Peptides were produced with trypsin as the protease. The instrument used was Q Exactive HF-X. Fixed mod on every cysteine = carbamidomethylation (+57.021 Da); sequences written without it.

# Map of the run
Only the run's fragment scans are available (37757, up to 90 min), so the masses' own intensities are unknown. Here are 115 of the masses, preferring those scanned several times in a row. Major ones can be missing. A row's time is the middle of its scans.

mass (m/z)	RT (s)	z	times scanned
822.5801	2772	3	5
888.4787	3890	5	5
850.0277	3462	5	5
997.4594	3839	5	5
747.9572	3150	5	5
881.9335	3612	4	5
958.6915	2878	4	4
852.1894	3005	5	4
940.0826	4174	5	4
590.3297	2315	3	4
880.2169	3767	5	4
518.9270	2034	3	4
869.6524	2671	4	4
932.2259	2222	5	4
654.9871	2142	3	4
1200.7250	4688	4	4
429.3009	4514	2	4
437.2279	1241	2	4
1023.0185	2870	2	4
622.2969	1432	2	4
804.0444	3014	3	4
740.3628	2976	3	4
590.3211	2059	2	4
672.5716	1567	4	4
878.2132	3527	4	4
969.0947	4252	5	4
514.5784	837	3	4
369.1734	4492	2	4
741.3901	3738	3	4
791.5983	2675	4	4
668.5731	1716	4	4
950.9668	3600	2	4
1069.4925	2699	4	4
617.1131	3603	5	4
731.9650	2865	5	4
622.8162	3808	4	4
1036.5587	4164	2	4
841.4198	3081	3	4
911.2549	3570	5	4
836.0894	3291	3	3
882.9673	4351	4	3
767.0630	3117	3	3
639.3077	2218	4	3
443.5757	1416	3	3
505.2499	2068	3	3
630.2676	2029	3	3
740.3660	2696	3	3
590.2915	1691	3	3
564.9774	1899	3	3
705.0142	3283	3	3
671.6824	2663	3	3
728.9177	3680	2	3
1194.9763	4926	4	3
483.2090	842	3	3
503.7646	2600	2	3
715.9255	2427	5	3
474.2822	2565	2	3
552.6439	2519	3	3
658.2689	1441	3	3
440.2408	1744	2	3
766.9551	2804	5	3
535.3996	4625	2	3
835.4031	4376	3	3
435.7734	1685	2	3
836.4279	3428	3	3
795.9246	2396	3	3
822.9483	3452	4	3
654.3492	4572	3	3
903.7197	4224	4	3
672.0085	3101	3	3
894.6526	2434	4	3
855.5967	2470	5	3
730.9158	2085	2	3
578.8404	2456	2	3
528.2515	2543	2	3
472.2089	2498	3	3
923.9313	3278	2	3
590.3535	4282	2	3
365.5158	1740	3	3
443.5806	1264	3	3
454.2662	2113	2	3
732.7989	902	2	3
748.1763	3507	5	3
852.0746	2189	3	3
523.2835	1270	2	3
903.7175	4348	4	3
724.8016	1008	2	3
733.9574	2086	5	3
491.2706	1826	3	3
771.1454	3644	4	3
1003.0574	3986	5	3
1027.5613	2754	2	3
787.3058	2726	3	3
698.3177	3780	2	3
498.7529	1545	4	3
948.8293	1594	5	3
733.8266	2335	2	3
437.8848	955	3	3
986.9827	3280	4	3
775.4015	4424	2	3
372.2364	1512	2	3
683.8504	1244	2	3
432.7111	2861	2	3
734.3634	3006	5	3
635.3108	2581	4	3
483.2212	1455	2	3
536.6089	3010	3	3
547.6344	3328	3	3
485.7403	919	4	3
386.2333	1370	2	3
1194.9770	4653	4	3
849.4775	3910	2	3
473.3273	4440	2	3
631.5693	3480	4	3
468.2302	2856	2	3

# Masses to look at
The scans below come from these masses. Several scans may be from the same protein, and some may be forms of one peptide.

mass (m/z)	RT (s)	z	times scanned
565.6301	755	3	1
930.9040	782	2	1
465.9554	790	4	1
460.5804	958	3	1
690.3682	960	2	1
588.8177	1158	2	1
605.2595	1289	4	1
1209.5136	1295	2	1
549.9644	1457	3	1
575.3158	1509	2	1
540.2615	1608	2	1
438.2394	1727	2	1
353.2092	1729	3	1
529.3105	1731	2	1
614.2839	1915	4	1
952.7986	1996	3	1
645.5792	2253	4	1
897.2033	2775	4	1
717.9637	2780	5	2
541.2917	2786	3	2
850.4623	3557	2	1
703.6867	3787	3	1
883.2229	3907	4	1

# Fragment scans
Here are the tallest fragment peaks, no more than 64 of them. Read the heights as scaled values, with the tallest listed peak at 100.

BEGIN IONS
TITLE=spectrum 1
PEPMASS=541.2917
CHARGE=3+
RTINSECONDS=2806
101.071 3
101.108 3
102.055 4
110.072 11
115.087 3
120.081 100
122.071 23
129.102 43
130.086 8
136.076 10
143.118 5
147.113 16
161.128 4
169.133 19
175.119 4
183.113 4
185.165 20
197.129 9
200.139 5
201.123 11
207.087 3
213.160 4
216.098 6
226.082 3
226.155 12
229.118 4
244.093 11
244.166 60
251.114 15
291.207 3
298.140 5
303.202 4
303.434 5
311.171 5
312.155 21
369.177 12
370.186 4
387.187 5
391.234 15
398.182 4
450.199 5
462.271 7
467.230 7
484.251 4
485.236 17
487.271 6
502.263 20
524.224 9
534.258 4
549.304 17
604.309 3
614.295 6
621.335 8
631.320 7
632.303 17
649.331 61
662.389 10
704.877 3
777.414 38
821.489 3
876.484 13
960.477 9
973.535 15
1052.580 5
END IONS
Fragment matches: a1 at 101.108; imm F at 120.081; y1-H2O at 129.102; y1-NH3 at 130.086; y1 at 147.113; int PV-CO at 169.133; b2-NH3 at 183.113; int PV at 197.129; b2 at 200.139; int LS at 201.123; y2-H2O at 226.155; int DL at 229.118; y2 at 244.166; int PVD at 312.155; int DLSA at 387.187; y3 at 391.234; int TSNF at 450.199; y4 at 462.271; b5-H2O at 484.251; b5-NH3 at 485.236; y9^2 at 487.271; b5 at 502.263; y5 at 549.304; a6 at 621.335; b6-H2O at 631.320; b6-NH3 at 632.303; b6 at 649.331; y6 at 662.389; y7 at 777.414; y8 at 876.484; b9 at 960.477; y9 at 973.535
Putative peptide: KATSNFPVDLSAFPK
Match probability: 99%
Lower-ranked matches: -

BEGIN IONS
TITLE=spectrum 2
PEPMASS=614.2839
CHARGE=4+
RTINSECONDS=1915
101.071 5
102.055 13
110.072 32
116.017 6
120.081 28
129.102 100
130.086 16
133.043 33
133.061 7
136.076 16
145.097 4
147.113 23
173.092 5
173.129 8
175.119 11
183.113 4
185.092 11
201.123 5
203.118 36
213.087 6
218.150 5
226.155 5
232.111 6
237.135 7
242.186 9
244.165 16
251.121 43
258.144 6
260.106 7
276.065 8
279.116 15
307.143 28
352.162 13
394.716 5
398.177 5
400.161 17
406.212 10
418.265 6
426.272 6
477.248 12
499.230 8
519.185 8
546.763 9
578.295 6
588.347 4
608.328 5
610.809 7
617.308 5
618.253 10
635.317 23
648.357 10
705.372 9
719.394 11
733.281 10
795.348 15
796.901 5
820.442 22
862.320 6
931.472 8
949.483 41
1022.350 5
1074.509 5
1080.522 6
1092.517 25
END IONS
Fragment matches: imm E at 102.055; y1-H2O at 129.102; y1-NH3 at 130.086; imm C(cam) at 133.043; y1 at 147.113; b2 at 276.065; y2 at 307.143; y7^2 at 398.177; y3 at 406.212; int LKPS at 426.272; y4 at 477.248; b4 at 519.185; y10^2 at 546.763; y5 at 578.295; y11^2 at 610.809; y6-H2O at 617.308; b5 at 618.253; y6 at 635.317; b6 at 733.281; y7 at 795.348; y14^2 at 796.901; b7 at 862.320; b8 at 1022.350; y10 at 1092.517
Putative peptide: DCKDVDECVLKPSICGTAVCK
Match probability: 99%
Lower-ranked matches: -
Probable second peptide in the scan: FMETATESLAK, charge 2, m/z 614.30; its peaks: y2 at 218.150; b2 at 279.116; y4 at 418.265; y6 at 648.357; y7 at 719.394; y8 at 820.442; y9 at 949.483; y10 at 1080.522

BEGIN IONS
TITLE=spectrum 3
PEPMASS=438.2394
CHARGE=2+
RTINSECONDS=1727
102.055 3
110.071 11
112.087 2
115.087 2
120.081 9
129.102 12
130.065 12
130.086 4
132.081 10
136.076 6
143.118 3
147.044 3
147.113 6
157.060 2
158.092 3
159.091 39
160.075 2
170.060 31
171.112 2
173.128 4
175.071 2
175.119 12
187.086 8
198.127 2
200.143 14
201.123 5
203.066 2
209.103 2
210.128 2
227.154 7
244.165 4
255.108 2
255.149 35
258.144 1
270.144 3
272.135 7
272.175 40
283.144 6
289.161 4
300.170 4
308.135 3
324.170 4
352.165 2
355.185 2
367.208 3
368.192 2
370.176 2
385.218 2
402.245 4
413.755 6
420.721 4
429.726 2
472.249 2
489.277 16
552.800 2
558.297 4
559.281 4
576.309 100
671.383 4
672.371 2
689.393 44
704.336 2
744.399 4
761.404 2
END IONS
Fragment matches: imm R-NH3 at 112.087; int SS-H2O at 157.060; y1-NH3 at 158.092; imm W at 159.091; int LS-CO at 173.128; int SS at 175.071; y1 at 175.119; int LS at 201.123; y2-NH3 at 272.135; a2 at 272.175; y2 at 289.161; b2 at 300.170; y3-NH3 at 385.218; y3 at 402.245; precursor-NH3^2 at 429.726; y4-NH3 at 472.249; y4 at 489.277; y5-H2O at 558.297; y5-NH3 at 559.281; y5 at 576.309; y6-H2O at 671.383; y6-NH3 at 672.371; y6 at 689.393
Putative peptide: WLSSLNR
Match probability: 99%
Lower-ranked matches: -

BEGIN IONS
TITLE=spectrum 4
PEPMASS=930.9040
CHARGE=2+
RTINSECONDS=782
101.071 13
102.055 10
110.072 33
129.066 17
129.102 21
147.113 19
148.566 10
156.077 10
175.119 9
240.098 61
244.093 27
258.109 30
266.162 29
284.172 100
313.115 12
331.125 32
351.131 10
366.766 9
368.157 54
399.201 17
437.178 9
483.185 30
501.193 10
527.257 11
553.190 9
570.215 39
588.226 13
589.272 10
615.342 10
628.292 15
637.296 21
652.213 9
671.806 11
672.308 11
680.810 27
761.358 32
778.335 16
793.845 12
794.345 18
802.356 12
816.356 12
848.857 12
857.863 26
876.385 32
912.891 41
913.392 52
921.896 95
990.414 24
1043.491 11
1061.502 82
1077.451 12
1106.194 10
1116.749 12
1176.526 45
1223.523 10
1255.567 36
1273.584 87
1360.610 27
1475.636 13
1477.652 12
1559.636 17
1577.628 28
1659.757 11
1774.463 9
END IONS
Fragment matches: imm Q at 101.071; a1 at 102.055; imm H at 110.072; y1-H2O at 129.102; y1 at 147.113; b2-H2O at 240.098; int QD at 244.093; b2 at 258.109; y2-H2O at 266.162; y2 at 284.172; int QDS-H2O at 313.115; int QDS at 331.125; b3-H2O at 368.157; y3 at 399.201; b4-H2O at 483.185; b4 at 501.193; y4 at 527.257; b5-H2O at 570.215; b5 at 588.226; y11-H2O^2 at 628.292; y11^2 at 637.296; y12-H2O^2 at 671.806; y12-H2O^2+i at 672.308; y12^2 at 680.810; y6 at 761.358; y14-NH3^2 at 793.845; y14-NH3^2+i at 794.345; y14^2 at 802.356; b15-H2O^2 at 848.857; b15^2 at 857.863; y7 at 876.385; precursor-H2O^2 at 921.896; y9-H2O at 1043.491; y9 at 1061.502; y10 at 1176.526; y11-H2O at 1255.567; y11 at 1273.584; y12 at 1360.610; y13 at 1475.636; b14-H2O at 1559.636; b14 at 1577.628
Putative peptide: EQQDSPDGKDSFQDHK
Match probability: 99%
Lower-ranked matches: -

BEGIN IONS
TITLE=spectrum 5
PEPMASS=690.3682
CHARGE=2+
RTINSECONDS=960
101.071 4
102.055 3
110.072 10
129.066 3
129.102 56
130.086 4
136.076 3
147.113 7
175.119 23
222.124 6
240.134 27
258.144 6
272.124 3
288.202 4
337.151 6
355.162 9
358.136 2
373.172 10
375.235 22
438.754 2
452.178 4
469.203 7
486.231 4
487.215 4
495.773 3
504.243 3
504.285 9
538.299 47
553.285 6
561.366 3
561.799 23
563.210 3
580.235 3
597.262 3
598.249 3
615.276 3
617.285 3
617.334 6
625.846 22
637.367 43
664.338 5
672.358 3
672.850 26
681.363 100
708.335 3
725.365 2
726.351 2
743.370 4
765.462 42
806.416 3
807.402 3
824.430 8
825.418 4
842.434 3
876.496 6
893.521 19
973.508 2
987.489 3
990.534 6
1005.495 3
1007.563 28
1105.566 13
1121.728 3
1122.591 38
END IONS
Fragment matches: imm Q at 101.071; a1 at 102.055; imm Y at 136.076; y1 at 175.119; b2-H2O at 240.134; b2 at 258.144; y2 at 288.202; b3-H2O at 355.162; int DNQ at 358.136; b3 at 373.172; y3 at 375.235; y7-NH3^2 at 438.754; b4-H2O at 469.203; int KDNQ at 486.231; b4 at 487.215; y8-NH3^2 at 495.773; y8^2 at 504.285; y4 at 538.299; y9-NH3^2 at 553.285; y9^2 at 561.799; b5-H2O at 597.262; b5-NH3 at 598.249; b5 at 615.276; y10-NH3^2 at 617.334; y10^2 at 625.846; y5 at 637.367; precursor-H2O^2 at 681.363; b6-H2O at 725.365; b6 at 743.370; y6 at 765.462; b7-H2O at 824.430; b7-NH3 at 825.418; b7 at 842.434; y7-NH3 at 876.496; y7 at 893.521; b8-H2O at 987.489; y8-NH3 at 990.534; b8 at 1005.495; y8 at 1007.563; y9-NH3 at 1105.566; y9 at 1122.591
Putative peptide: EKDNQKVYSLR
Match probability: 99%
Lower-ranked matches: -

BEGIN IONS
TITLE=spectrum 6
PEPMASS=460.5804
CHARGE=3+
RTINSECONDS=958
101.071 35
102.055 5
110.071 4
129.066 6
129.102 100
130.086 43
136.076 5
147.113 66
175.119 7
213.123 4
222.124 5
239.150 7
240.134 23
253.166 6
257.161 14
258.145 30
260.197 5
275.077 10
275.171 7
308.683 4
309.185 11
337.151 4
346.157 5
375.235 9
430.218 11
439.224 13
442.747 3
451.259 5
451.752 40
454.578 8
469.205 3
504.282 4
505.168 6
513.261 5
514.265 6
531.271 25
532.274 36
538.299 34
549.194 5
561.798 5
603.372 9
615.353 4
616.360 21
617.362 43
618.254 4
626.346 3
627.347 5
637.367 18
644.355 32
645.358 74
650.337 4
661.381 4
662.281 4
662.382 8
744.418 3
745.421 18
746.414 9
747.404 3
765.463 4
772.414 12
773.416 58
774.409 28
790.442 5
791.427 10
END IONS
The same neutral mass as scan 5, at another charge and at about the same time. Recurring here: scan 5's b2, y1, y3, y4, y5, y6, y8^2 and y9^2.
Fragment matches: imm Q at 101.071; a1 at 102.055; imm Y at 136.076; y1 at 175.119; b2-H2O at 240.134; b2 at 258.145; y3 at 375.235; precursor-H2O^3 at 454.578; b4-H2O at 469.205; y8^2 at 504.282; y4 at 538.299; y9^2 at 561.798; y5 at 637.367; y6 at 765.463
Putative peptide: EKDNQKVYSLR
Match probability: 99%
Lower-ranked matches: -

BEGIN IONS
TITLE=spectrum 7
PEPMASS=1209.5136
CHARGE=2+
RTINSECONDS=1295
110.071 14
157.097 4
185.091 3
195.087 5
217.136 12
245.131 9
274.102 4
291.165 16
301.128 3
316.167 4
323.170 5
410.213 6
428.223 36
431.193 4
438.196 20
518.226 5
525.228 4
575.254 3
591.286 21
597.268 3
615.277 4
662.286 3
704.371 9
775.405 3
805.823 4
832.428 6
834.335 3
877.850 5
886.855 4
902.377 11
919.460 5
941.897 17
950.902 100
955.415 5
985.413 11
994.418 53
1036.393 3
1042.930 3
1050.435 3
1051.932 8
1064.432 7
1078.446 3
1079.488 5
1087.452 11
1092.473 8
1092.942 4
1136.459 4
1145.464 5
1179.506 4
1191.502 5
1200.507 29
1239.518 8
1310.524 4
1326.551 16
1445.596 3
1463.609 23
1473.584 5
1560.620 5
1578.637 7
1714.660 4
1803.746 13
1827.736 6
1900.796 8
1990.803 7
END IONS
Fragment matches: imm H at 110.071; int SP-CO at 157.097; int SP at 185.091; int HG at 195.087; a2 at 217.136; b2 at 245.131; int ADS at 274.102; y3 at 291.165; int YH at 301.128; b3 at 316.167; int PPQ at 323.170; y4-H2O at 410.213; y4 at 428.223; b4 at 431.193; int PPQD at 438.196; b5 at 518.226; int PPQDH at 575.254; y5 at 591.286; b6-H2O at 597.268; b6 at 615.277; int PPQDHS at 662.286; y6 at 704.371; y7 at 775.405; y8 at 832.428; y16^2 at 902.377; y9 at 919.460; y17-H2O^2 at 941.897; y17^2 at 950.902; b9 at 955.415; y18-H2O^2 at 985.413; y18^2 at 994.418; y19-H2O^2 at 1042.930; y19^2 at 1051.932; b19^2 at 1064.432; y20-H2O^2 at 1078.446; y10 at 1079.488; y20^2 at 1087.452; b10 at 1092.473; b20^2 at 1092.942; b21^2 at 1136.459; b11 at 1179.506; precursor-H2O^2 at 1200.507; y11 at 1239.518; y12 at 1326.551; y13-H2O at 1445.596; y13 at 1463.609; y14-H2O at 1560.620; y14 at 1578.637; b16 at 1714.660; y16 at 1803.746; b17 at 1827.736; y17 at 1900.796; b18 at 1990.803
Putative peptide: MLADSPPQDHSCCSGALYHGSK
Match probability: 99%
Lower-ranked matches: -

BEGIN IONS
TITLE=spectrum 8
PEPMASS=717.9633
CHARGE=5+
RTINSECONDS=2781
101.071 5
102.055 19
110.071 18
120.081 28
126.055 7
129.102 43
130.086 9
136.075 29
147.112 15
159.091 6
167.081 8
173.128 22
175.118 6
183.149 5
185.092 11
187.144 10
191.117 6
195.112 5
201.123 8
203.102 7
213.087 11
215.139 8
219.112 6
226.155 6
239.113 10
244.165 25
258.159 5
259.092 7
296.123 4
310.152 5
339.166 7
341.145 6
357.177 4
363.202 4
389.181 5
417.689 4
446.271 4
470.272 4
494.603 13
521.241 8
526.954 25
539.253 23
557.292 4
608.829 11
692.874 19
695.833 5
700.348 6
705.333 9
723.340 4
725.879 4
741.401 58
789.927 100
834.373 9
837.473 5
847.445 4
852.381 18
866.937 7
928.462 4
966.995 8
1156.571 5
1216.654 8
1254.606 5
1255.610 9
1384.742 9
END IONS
Fragment matches: imm E at 102.055; imm H at 110.071; y1-H2O at 129.102; y1-NH3 at 130.086; y1 at 147.112; int PS-H2O at 167.081; int PS at 185.092; int TI-CO at 187.144; int PP at 195.112; y2-NH3 at 201.123; int DP at 213.087; int TI at 215.139; b2 at 239.113; int EE at 259.092; b3 at 310.152; int PSAT at 357.177; int PPPA at 363.202; b9-H2O^2 at 417.689; y14^3 at 494.603; b6-H2O at 521.241; y15^3 at 526.954; b6 at 539.253; int PSATVT at 557.292; y11^2 at 608.829; y13^2 at 692.874; b15-H2O^2 at 695.833; b8-H2O at 705.333; b8 at 723.340; y14^2 at 741.401; y15^2 at 789.927; b9-H2O at 834.373; y16^2 at 847.445; b9 at 852.381; y11 at 1216.654; y13 at 1384.742
Putative peptide: THAAGTPSEPSATVTIEELDPPPAPTLTVDRESAK
Match probability: 90%
Lower-ranked matches: -

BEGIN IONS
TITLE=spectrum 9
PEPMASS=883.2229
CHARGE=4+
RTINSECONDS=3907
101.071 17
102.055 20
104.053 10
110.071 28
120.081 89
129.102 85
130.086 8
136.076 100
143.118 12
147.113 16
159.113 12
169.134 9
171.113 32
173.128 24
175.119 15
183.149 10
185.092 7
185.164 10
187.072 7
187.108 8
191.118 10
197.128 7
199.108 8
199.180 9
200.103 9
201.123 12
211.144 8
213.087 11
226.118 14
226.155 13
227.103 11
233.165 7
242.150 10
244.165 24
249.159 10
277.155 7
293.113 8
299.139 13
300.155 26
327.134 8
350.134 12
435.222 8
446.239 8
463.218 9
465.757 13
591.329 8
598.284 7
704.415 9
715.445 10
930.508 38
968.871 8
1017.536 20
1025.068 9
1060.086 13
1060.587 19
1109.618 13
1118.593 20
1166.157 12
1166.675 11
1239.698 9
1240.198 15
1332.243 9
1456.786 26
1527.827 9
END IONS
Fragment matches: imm Q at 101.071; imm E at 102.055; imm M at 104.053; imm F at 120.081; imm Y at 136.076; a2 at 143.118; b2 at 171.113; y1 at 175.119; int SP at 185.092; int GE at 187.072; int PE-CO at 199.108; int PQ at 226.118; int PE at 227.103; int LQ at 242.150; int YL-CO at 249.159; int YL at 277.155; int EY at 293.113; int YY-CO at 299.139; b3 at 300.155; int YY at 327.134; int GEY at 350.134; a4 at 435.222; int NAFL at 446.239; b4 at 463.218; y8^2 at 465.757; y5 at 591.329; y6 at 704.415; y8 at 930.508; y26^3 at 968.871; y9 at 1017.536; y19^2 at 1060.086; y19^2+i at 1060.587; y20^2 at 1109.618; y10 at 1118.593; y21^2 at 1166.157; y22^2 at 1239.698; y22^2+i at 1240.198; y24^2 at 1332.243; y13 at 1456.786; y14 at 1527.827
Putative peptide: LGEYYLQNAFLVAYTKKAPQLTSPELMALTR
Match probability: 99%
Lower-ranked matches: -

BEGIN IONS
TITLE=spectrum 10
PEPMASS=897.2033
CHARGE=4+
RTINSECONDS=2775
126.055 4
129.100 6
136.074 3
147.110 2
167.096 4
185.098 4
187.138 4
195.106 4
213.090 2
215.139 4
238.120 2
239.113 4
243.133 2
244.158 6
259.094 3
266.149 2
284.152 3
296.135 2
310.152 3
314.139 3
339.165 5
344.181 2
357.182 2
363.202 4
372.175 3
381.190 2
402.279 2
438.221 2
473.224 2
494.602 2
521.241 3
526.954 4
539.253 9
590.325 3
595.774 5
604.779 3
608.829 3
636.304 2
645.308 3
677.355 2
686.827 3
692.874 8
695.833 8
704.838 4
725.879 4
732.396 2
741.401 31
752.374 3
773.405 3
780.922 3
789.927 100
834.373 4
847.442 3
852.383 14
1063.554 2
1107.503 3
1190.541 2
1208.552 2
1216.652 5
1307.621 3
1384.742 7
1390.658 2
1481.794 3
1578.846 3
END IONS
Same neutral mass as scan 8, in a different charge state and at about the same time. Shared peaks include that scan's y11^2, y13, y13^2, y14^2, y14^3, y15^2, y15^3 and y16^2.
Fragment matches: y1 at 147.110; int TI at 215.139; b2 at 239.113; int IE at 243.133; int EE at 259.094; int PPA at 266.149; b3 at 310.152; int TIE at 344.181; int PPPA at 363.202; int IEE at 372.175; b4 at 381.190; int TIEE at 473.224; y14^3 at 494.602; b6-H2O at 521.241; y15^3 at 526.954; b6 at 539.253; y5 at 590.325; b13-H2O^2 at 595.774; b13^2 at 604.779; y11^2 at 608.829; b7 at 636.304; b14-H2O^2 at 645.308; y13^2 at 692.874; b15-H2O^2 at 695.833; b15^2 at 704.838; y14-H2O^2 at 732.396; y14^2 at 741.401; b16-H2O^2 at 752.374; y15-H2O^2 at 780.922; y15^2 at 789.927; b9-H2O at 834.373; y16^2 at 847.442; b9 at 852.383; b12 at 1107.503; b13-H2O at 1190.541; b13 at 1208.552; y11 at 1216.652; b14 at 1307.621; y13 at 1384.742; b15-H2O at 1390.658; y14 at 1481.794; y15 at 1578.846
Putative peptide: THAAGTPSEPSATVTIEELDPPPAPTLTVDRESAK
Match probability: 99%
Lower-ranked matches: -

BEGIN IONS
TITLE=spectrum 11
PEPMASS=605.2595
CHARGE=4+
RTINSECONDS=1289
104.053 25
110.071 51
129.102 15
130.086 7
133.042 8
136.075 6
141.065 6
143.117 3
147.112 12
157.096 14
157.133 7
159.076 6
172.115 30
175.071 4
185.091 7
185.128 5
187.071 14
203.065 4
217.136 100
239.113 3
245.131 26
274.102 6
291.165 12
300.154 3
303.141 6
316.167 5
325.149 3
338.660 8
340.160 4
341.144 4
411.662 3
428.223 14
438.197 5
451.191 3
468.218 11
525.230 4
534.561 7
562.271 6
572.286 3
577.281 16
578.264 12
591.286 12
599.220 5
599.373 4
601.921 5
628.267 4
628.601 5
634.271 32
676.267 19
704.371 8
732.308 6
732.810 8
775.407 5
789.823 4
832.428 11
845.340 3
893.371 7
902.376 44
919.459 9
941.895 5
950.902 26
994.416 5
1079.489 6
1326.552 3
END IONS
The same neutral mass as scan 7, at another charge and at about the same time. Shared peaks include scan 7's y7, y8, y9, y10, y12, y16^2, y17^2 and y18^2.
Fragment matches: imm M at 104.053; imm H at 110.071; y1-H2O at 129.102; y1-NH3 at 130.086; imm C(cam) at 133.042; imm Y at 136.075; y1 at 147.112; int SP-CO at 157.096; int LA-CO at 157.133; int AD-CO at 159.076; int DS-CO at 175.071; int SP at 185.091; int LA at 185.128; int AD at 187.071; int DS at 203.065; a2 at 217.136; b2 at 245.131; int ADS at 274.102; y3 at 291.165; int LAD at 300.154; b3 at 316.167; int PQD at 341.144; y4 at 428.223; int PPQD at 438.197; y5 at 591.286; y16^3 at 601.921; y17^3 at 634.271; y6 at 704.371; y13^2 at 732.308; y13^2+i at 732.810; y7 at 775.407; y14^2 at 789.823; y8 at 832.428; y15-NH3^2 at 845.340; y16-H2O^2 at 893.371; y16^2 at 902.376; y9 at 919.459; y17-H2O^2 at 941.895; y17^2 at 950.902; y18^2 at 994.416; y10 at 1079.489; y12 at 1326.552
Putative peptide: MLADSPPQDHSCCSGALYHGSK
Match probability: 99%
Lower-ranked matches: -

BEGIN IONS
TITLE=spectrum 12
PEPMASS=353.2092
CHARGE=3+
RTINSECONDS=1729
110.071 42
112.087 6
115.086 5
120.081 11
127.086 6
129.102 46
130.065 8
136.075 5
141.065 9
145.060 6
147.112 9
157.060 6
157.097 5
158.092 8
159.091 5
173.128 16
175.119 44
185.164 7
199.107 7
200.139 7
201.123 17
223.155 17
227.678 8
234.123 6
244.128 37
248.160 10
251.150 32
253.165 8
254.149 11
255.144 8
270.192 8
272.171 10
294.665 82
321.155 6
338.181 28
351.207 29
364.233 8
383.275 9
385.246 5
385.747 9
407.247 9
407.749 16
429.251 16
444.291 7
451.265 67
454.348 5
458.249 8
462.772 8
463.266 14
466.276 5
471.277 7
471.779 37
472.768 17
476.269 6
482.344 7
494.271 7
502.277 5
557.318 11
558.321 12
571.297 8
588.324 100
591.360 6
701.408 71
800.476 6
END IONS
Fragment matches: imm H at 110.071; imm R-NH3 at 112.087; int GV-CO at 129.102; imm Y at 136.075; int SG at 145.060; int GV at 157.097; y1-NH3 at 158.092; a2 at 173.128; y1 at 175.119; b2 at 201.123; int LH-CO at 223.155; int SGV at 244.128; int LH at 251.150; y4^2 at 294.665; y2-NH3 at 321.155; y2 at 338.181; y5^2 at 351.207; int LHI at 364.233; y7^2 at 429.251; y3 at 451.265; y8^2 at 472.768; y4-NH3 at 571.297; y4 at 588.324; y5 at 701.408; y6 at 800.476
Putative peptide: LSGVLHIYR
Match probability: 99%
Lower-ranked matches: -

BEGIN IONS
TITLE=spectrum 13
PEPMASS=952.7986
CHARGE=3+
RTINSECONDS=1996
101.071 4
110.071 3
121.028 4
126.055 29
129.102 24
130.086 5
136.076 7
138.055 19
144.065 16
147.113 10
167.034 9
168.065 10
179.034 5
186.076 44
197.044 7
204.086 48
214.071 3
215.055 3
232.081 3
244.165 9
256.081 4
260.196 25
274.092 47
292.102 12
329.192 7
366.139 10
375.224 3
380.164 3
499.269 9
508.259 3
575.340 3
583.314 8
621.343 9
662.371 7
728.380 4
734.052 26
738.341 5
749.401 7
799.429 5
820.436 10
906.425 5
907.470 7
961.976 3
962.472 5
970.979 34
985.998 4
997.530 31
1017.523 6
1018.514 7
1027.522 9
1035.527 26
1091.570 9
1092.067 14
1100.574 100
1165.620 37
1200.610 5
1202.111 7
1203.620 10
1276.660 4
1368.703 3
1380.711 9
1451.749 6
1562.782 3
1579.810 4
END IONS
Fragment matches: imm Q at 101.071; imm H at 110.071; y1-H2O at 129.102; y1-NH3 at 130.086; oxonium HexNAc fragment at 138.055; oxonium HexNAc fragment at 144.065; y1 at 147.113; oxonium HexNAc-2H2O at 168.065; oxonium HexNAc-H2O at 186.076; oxonium HexNAc at 204.086; y2 at 260.196; oxonium NeuAc-H2O at 274.092; oxonium NeuAc at 292.102; oxonium HexHexNAc at 366.139; y3 at 375.224; int TFM at 380.164; y9^2 at 499.269; b4 at 508.259; y5 at 575.340; y11^2 at 583.314; b5 at 621.343; y6 at 662.371; Y0^3 at 734.052; b6 at 749.401; y7 at 799.429; b7 at 820.436; b8 at 907.470; b18-H2O^2 at 961.976; b18-NH3^2 at 962.472; b18^2 at 970.979; y18^2 at 985.998; y9 at 997.530; b9-H2O at 1017.523; b19^2 at 1027.522; b9 at 1035.527; Y0^2 at 1100.574; y11 at 1165.620; Y1^2 at 1202.111; b11 at 1203.620; y12-NH3 at 1276.660; y13 at 1380.711; y14 at 1451.749; y15-NH3 at 1562.782; y15 at 1579.810
Putative peptide: KTFMLQASQPAPTHSSLDIK + O-linked sugar of composition HexNAc1Hex1NeuAc1 (+656.228 Da) (site open)
Match probability: 90%
Lower-ranked matches: -

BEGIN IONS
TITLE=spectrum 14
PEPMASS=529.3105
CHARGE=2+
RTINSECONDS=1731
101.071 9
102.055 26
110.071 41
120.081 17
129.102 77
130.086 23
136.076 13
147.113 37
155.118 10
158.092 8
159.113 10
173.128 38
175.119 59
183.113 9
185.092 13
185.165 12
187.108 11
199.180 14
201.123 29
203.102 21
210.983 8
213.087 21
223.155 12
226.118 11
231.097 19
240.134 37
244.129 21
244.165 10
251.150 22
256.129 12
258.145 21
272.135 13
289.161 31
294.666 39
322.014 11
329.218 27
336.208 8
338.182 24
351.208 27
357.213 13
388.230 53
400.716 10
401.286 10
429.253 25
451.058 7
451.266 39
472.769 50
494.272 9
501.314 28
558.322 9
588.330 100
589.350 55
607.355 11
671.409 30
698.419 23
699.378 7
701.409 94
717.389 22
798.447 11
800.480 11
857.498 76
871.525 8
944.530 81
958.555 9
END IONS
The same neutral mass as scan 12, at another charge and at about the same time. Recurring here: that scan's y3, y4, y4^2, y5, y5^2, y6, y7^2 and y8^2.
Fragment matches: imm H at 110.071; imm Y at 136.076; y1-NH3 at 158.092; a2 at 173.128; y1 at 175.119; b2-H2O at 183.113; b2 at 201.123; int LH-CO at 223.155; int SGV-H2O at 226.118; b3-H2O at 240.134; int SGV at 244.129; int LH at 251.150; b3 at 258.145; y4^2 at 294.666; a4 at 329.218; y2 at 338.182; y5^2 at 351.208; b4 at 357.213; y7^2 at 429.253; y3 at 451.266; y8^2 at 472.769; y4 at 588.330; b6-H2O at 589.350; b6 at 607.355; y5 at 701.409; y6 at 800.480; y7 at 857.498; y8 at 944.530
Putative peptide: LSGVLHIYR
Match probability: 99%
Lower-ranked matches: -

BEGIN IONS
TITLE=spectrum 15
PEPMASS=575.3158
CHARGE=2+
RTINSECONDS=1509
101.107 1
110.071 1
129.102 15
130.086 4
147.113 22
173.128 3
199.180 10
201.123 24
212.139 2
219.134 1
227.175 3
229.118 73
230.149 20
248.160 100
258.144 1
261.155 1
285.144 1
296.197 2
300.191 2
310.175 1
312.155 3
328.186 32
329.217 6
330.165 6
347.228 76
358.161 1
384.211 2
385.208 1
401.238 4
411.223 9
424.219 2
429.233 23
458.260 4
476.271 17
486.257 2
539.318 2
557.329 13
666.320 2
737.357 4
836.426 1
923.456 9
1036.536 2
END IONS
Fragment matches: imm K at 101.107; y1-H2O at 129.102; y1-NH3 at 130.086; y1 at 147.113; a2 at 199.180; b2 at 227.175; y2 at 261.155; b3-H2O at 296.197; y3 at 424.219; y5 at 666.320; y6 at 737.357; y7 at 836.426; y8 at 923.456; y9 at 1036.536
Putative peptide: ILSVANQYNK
Match probability: 90%
Lower-ranked matches: -

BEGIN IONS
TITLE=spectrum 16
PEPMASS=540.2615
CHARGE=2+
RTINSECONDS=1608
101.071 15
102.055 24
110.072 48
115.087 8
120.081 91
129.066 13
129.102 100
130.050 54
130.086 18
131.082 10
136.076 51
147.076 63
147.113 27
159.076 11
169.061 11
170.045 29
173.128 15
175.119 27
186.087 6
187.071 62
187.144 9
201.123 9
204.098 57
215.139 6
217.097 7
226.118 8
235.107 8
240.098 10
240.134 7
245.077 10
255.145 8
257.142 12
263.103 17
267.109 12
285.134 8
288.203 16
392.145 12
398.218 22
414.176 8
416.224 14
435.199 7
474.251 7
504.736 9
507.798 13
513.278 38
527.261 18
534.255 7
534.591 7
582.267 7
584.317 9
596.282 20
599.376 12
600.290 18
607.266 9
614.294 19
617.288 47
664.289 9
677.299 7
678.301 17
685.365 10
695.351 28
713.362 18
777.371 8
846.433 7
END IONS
Fragment matches: imm Q at 101.071; imm E at 102.055; imm H at 110.072; imm F at 120.081; y1-H2O at 129.066; y1-NH3 at 130.050; imm Y at 136.076; y1 at 147.076; y2-H2O at 186.087; y2-NH3 at 187.071; y2 at 204.098; int FH-CO at 257.142; int HE at 267.109; int FH at 285.134; b3 at 398.218; int FHE at 414.176; b4 at 527.261; b5-H2O at 596.282; b5 at 614.294; y6-H2O at 664.289; a6 at 685.365; b6-H2O at 695.351; b6 at 713.362
Putative peptide: IFHESVYGQ
Match probability: 99%
Lower-ranked matches: -

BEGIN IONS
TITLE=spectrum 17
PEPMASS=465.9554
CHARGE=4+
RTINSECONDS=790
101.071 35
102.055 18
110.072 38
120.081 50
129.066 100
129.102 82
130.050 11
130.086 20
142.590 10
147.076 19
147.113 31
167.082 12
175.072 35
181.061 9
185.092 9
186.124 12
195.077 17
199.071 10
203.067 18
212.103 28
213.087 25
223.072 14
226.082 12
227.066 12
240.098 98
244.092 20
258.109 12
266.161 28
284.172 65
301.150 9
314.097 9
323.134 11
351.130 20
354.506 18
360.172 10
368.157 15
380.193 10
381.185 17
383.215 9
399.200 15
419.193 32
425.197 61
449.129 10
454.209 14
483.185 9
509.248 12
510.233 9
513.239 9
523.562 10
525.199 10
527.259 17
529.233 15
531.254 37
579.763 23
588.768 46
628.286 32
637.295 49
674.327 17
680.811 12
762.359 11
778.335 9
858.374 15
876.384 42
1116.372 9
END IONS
Same neutral mass as scan 4, at another charge and at about the same time. Recurring here: that scan's b2, y1, y2, y3, y4, y7, y11^2 and y12^2.
Fragment matches: imm Q at 101.071; a1 at 102.055; imm H at 110.072; imm F at 120.081; y1-H2O at 129.102; y1-NH3 at 130.086; y2^2 at 142.590; y1 at 147.113; int SP-H2O at 167.082; int DS-CO at 175.072; int SP at 185.092; int GK at 186.124; int DS at 203.067; int PD at 213.087; b2-H2O at 240.098; int QD at 244.092; b2 at 258.109; y2-H2O at 266.161; y2 at 284.172; int DGK at 301.150; y9^3 at 354.506; b3-H2O at 368.157; y6^2 at 381.185; y3 at 399.200; y11^3 at 425.197; y12^3 at 454.209; b4-H2O at 483.185; y4-H2O at 509.248; y4-NH3 at 510.233; y4 at 527.259; y9^2 at 531.254; y10-H2O^2 at 579.763; y10^2 at 588.768; y11-H2O^2 at 628.286; y11^2 at 637.295; y5 at 674.327; y12^2 at 680.811; y7-H2O at 858.374; y7 at 876.384
Putative peptide: EQQDSPDGKDSFQDHK
Match probability: 99%
Lower-ranked matches: -

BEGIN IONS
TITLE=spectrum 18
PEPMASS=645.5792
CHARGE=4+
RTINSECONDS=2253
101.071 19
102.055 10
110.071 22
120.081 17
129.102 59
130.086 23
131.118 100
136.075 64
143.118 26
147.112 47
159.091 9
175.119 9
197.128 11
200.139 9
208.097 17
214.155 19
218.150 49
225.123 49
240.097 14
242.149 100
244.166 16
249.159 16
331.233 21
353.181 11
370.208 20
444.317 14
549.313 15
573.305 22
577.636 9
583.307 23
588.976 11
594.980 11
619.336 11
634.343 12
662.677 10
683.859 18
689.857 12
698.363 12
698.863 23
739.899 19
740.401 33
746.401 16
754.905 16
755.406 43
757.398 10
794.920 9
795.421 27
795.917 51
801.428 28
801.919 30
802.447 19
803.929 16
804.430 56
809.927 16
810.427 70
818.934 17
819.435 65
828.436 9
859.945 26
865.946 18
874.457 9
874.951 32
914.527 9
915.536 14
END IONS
Fragment matches: imm E at 102.055; imm H at 110.071; imm F at 120.081; imm Y at 136.075; a2 at 143.118; y1 at 175.119; y5 at 549.313
Putative peptide: GLYLETEVGHHKLSSESYGFVAR
Match probability: 60%
Lower-ranked matches: -

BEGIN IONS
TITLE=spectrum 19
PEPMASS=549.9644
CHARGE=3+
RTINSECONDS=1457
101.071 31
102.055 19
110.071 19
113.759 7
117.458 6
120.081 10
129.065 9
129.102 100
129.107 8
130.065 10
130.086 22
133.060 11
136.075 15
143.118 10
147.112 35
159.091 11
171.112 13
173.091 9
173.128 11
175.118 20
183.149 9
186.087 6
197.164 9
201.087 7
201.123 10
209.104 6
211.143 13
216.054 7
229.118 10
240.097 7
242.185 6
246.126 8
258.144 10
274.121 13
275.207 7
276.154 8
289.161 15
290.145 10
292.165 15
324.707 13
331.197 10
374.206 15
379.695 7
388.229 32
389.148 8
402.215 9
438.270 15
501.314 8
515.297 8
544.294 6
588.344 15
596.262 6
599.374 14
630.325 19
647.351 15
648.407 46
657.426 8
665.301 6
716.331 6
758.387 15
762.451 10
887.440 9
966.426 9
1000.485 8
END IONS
Fragment matches: imm Q at 101.071; y1-H2O at 129.102; y1-NH3 at 130.086; imm Y at 136.075; y1 at 147.112; b2 at 242.185; y2 at 275.207; y5^2 at 324.707; int PLY at 374.206; b6^2 at 379.695; int CLD at 389.148; b3 at 402.215; y3 at 438.270; b4 at 515.297; precursor-NH3^3 at 544.294; b5 at 630.325; y5 at 648.407; b6 at 758.387; y6 at 762.451; b8 at 1000.485
Putative peptide: KICLDQQNPLYKK
Match probability: 90%
Lower-ranked matches: -

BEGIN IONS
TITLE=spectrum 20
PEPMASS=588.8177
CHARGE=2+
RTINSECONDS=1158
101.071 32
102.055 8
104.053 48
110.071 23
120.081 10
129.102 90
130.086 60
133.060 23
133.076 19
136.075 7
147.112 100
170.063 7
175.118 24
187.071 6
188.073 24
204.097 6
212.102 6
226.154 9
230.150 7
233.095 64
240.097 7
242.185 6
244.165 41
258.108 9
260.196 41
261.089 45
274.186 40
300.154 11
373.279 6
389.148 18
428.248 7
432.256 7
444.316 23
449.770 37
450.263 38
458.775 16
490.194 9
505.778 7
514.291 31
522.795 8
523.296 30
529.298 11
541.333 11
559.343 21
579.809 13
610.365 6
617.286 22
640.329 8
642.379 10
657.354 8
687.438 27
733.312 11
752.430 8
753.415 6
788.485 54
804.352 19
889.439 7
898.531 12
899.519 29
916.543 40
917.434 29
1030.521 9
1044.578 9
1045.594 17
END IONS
Fragment matches: imm Q at 101.071; imm E at 102.055; imm M at 104.053; y1-H2O at 129.102; y1-NH3 at 130.086; y1 at 147.112; int DA at 187.071; int TK at 230.150; a2 at 233.095; int EQ-H2O at 240.097; y2-H2O at 242.185; int EQ at 258.108; y2 at 260.196; b2 at 261.089; int DAL at 300.154; y3 at 373.279; b3 at 389.148; int KDAL at 428.248; y4 at 444.316; y8-H2O^2 at 449.770; y8-NH3^2 at 450.263; y8^2 at 458.775; b4 at 490.194; y9-H2O^2 at 514.291; y9^2 at 523.296; y5-H2O at 541.333; y5 at 559.343; precursor-H2O^2 at 579.809; y6 at 687.438; b6 at 733.312; y7 at 788.485; b7 at 804.352; a8 at 889.439; y8-H2O at 898.531; y8-NH3 at 899.519; y8 at 916.543; b8 at 917.434; b9 at 1030.521; y9 at 1045.594
Putative peptide: MEQTKDALLK
Match probability: 99%
Lower-ranked matches: -

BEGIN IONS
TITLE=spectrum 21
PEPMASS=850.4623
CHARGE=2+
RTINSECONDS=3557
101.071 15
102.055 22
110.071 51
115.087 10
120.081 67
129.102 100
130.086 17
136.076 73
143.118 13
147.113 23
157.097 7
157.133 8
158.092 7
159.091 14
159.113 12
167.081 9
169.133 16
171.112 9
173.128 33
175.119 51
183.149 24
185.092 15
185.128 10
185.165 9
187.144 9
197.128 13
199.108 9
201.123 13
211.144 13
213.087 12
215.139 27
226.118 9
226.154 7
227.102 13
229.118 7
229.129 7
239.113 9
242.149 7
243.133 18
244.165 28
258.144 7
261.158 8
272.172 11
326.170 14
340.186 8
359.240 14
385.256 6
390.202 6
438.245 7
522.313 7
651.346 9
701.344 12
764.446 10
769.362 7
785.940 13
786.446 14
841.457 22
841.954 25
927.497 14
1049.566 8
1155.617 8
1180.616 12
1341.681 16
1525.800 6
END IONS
Fragment matches: a1 at 102.055; imm F at 120.081; imm Y at 136.076; y1-NH3 at 158.092; y1 at 175.119; a2 at 215.139; y2-NH3 at 229.129; b2 at 243.133; y3 at 359.240; b3 at 390.202; y5 at 651.346; y12^2 at 785.940; y12^2+i at 786.446; precursor-H2O^2 at 841.457; precursor-NH3^2 at 841.954; y7 at 927.497; y9-NH3 at 1180.616; b10 at 1341.681; b12 at 1525.800
Putative peptide: ELFINRYIYEIAR
Match probability: 99%
Lower-ranked matches: -

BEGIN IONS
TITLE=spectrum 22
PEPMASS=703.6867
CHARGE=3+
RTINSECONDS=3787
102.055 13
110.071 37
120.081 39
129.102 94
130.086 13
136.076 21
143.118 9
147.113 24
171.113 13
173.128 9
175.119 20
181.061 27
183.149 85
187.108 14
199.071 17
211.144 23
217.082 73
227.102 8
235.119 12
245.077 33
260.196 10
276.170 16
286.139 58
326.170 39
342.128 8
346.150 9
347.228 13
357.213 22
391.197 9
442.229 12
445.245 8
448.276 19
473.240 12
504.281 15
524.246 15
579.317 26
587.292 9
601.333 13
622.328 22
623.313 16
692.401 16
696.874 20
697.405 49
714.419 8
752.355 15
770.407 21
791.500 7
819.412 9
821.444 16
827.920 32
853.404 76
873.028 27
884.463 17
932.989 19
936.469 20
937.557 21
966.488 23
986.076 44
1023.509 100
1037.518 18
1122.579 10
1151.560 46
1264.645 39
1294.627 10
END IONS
Fragment matches: imm E at 102.055; imm F at 120.081; y1-H2O at 129.102; y1-NH3 at 130.086; y1 at 147.113; a2 at 217.082; b2 at 245.077; y2 at 260.196; int PID at 326.170; b3 at 342.128; y3 at 347.228; int DFK at 391.197; y4 at 448.276; int PIDF at 473.240; int IDFK at 504.281; y5 at 579.317; b10^2 at 587.292; int PIDFK at 601.333; y16^3 at 622.328; y6 at 692.401; y12^2 at 696.874; int PIDFKI at 714.419; y13^2 at 770.407; y14-NH3^2 at 819.412; y7 at 821.444; y14^2 at 827.920; y15^2 at 884.463; y16^2 at 932.989; y8 at 936.469; y9 at 1037.518; y10 at 1151.560; y11 at 1264.645
Putative peptide: DEPIDFKINTDEIMTSLK
Match probability: 99%
Lower-ranked matches: -

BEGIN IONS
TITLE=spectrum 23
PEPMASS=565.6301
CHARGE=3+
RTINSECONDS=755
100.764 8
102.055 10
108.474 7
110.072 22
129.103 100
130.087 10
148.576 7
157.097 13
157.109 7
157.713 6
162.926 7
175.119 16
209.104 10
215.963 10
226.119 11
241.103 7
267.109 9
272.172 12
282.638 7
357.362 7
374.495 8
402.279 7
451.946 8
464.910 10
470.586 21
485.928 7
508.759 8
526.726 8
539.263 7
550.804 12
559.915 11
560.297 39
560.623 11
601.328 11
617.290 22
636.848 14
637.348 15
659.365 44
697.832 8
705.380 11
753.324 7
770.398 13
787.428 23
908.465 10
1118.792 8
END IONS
Fragment matches: imm E at 102.055; imm H at 110.072; a2 at 129.103; b2 at 157.097; y1-H2O at 157.109; y1 at 175.119; int HA at 209.104; int EH at 267.109; y2 at 272.172; y12^3 at 470.586; y9^2 at 550.804; y4 at 560.297; y10^2 at 601.328; y11^2 at 636.848; y11^2+i at 637.348; y5 at 659.365; y12^2 at 705.380; y6-NH3 at 770.398; y6 at 787.428; b9 at 908.465
Putative peptide: GVEHATANKQVCKPR
Match probability: 99%
Lower-ranked matches: -
From: Thrombospondin-1 (THBS1, P07996)

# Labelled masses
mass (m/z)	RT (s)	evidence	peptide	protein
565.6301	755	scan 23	GVEHATANKQVCKPR	THBS1
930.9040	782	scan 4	EQQDSPDGKDSFQDHK	-
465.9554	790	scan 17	EQQDSPDGKDSFQDHK	-
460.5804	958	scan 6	EKDNQKVYSLR	-
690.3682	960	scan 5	EKDNQKVYSLR	-
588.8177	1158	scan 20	MEQTKDALLK	-
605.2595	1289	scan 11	MLADSPPQDHSCCSGALYHGSK	-
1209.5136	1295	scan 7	MLADSPPQDHSCCSGALYHGSK	-
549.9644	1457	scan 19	KICLDQQNPLYKK	-
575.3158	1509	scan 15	ILSVANQYNK	-
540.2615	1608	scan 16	IFHESVYGQ	-
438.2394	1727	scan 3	WLSSLNR	-
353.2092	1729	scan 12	LSGVLHIYR	-
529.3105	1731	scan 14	LSGVLHIYR	-
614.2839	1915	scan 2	DCKDVDECVLKPSICGTAVCK	-
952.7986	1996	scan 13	KTFMLQASQPAPTHSSLDIK, carrying O-linked sugar of composition HexNAc1Hex1NeuAc1 (+656.228 Da) at an undetermined site	-
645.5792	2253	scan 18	GLYLETEVGHHKLSSESYGFVAR (uncertain)	-
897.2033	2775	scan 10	THAAGTPSEPSATVTIEELDPPPAPTLTVDRESAK	-
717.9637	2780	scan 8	THAAGTPSEPSATVTIEELDPPPAPTLTVDRESAK	-
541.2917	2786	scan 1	KATSNFPVDLSAFPK	-
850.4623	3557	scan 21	ELFINRYIYEIAR	-
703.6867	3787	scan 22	DEPIDFKINTDEIMTSLK	-
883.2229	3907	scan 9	LGEYYLQNAFLVAYTKKAPQLTSPELMALTR	-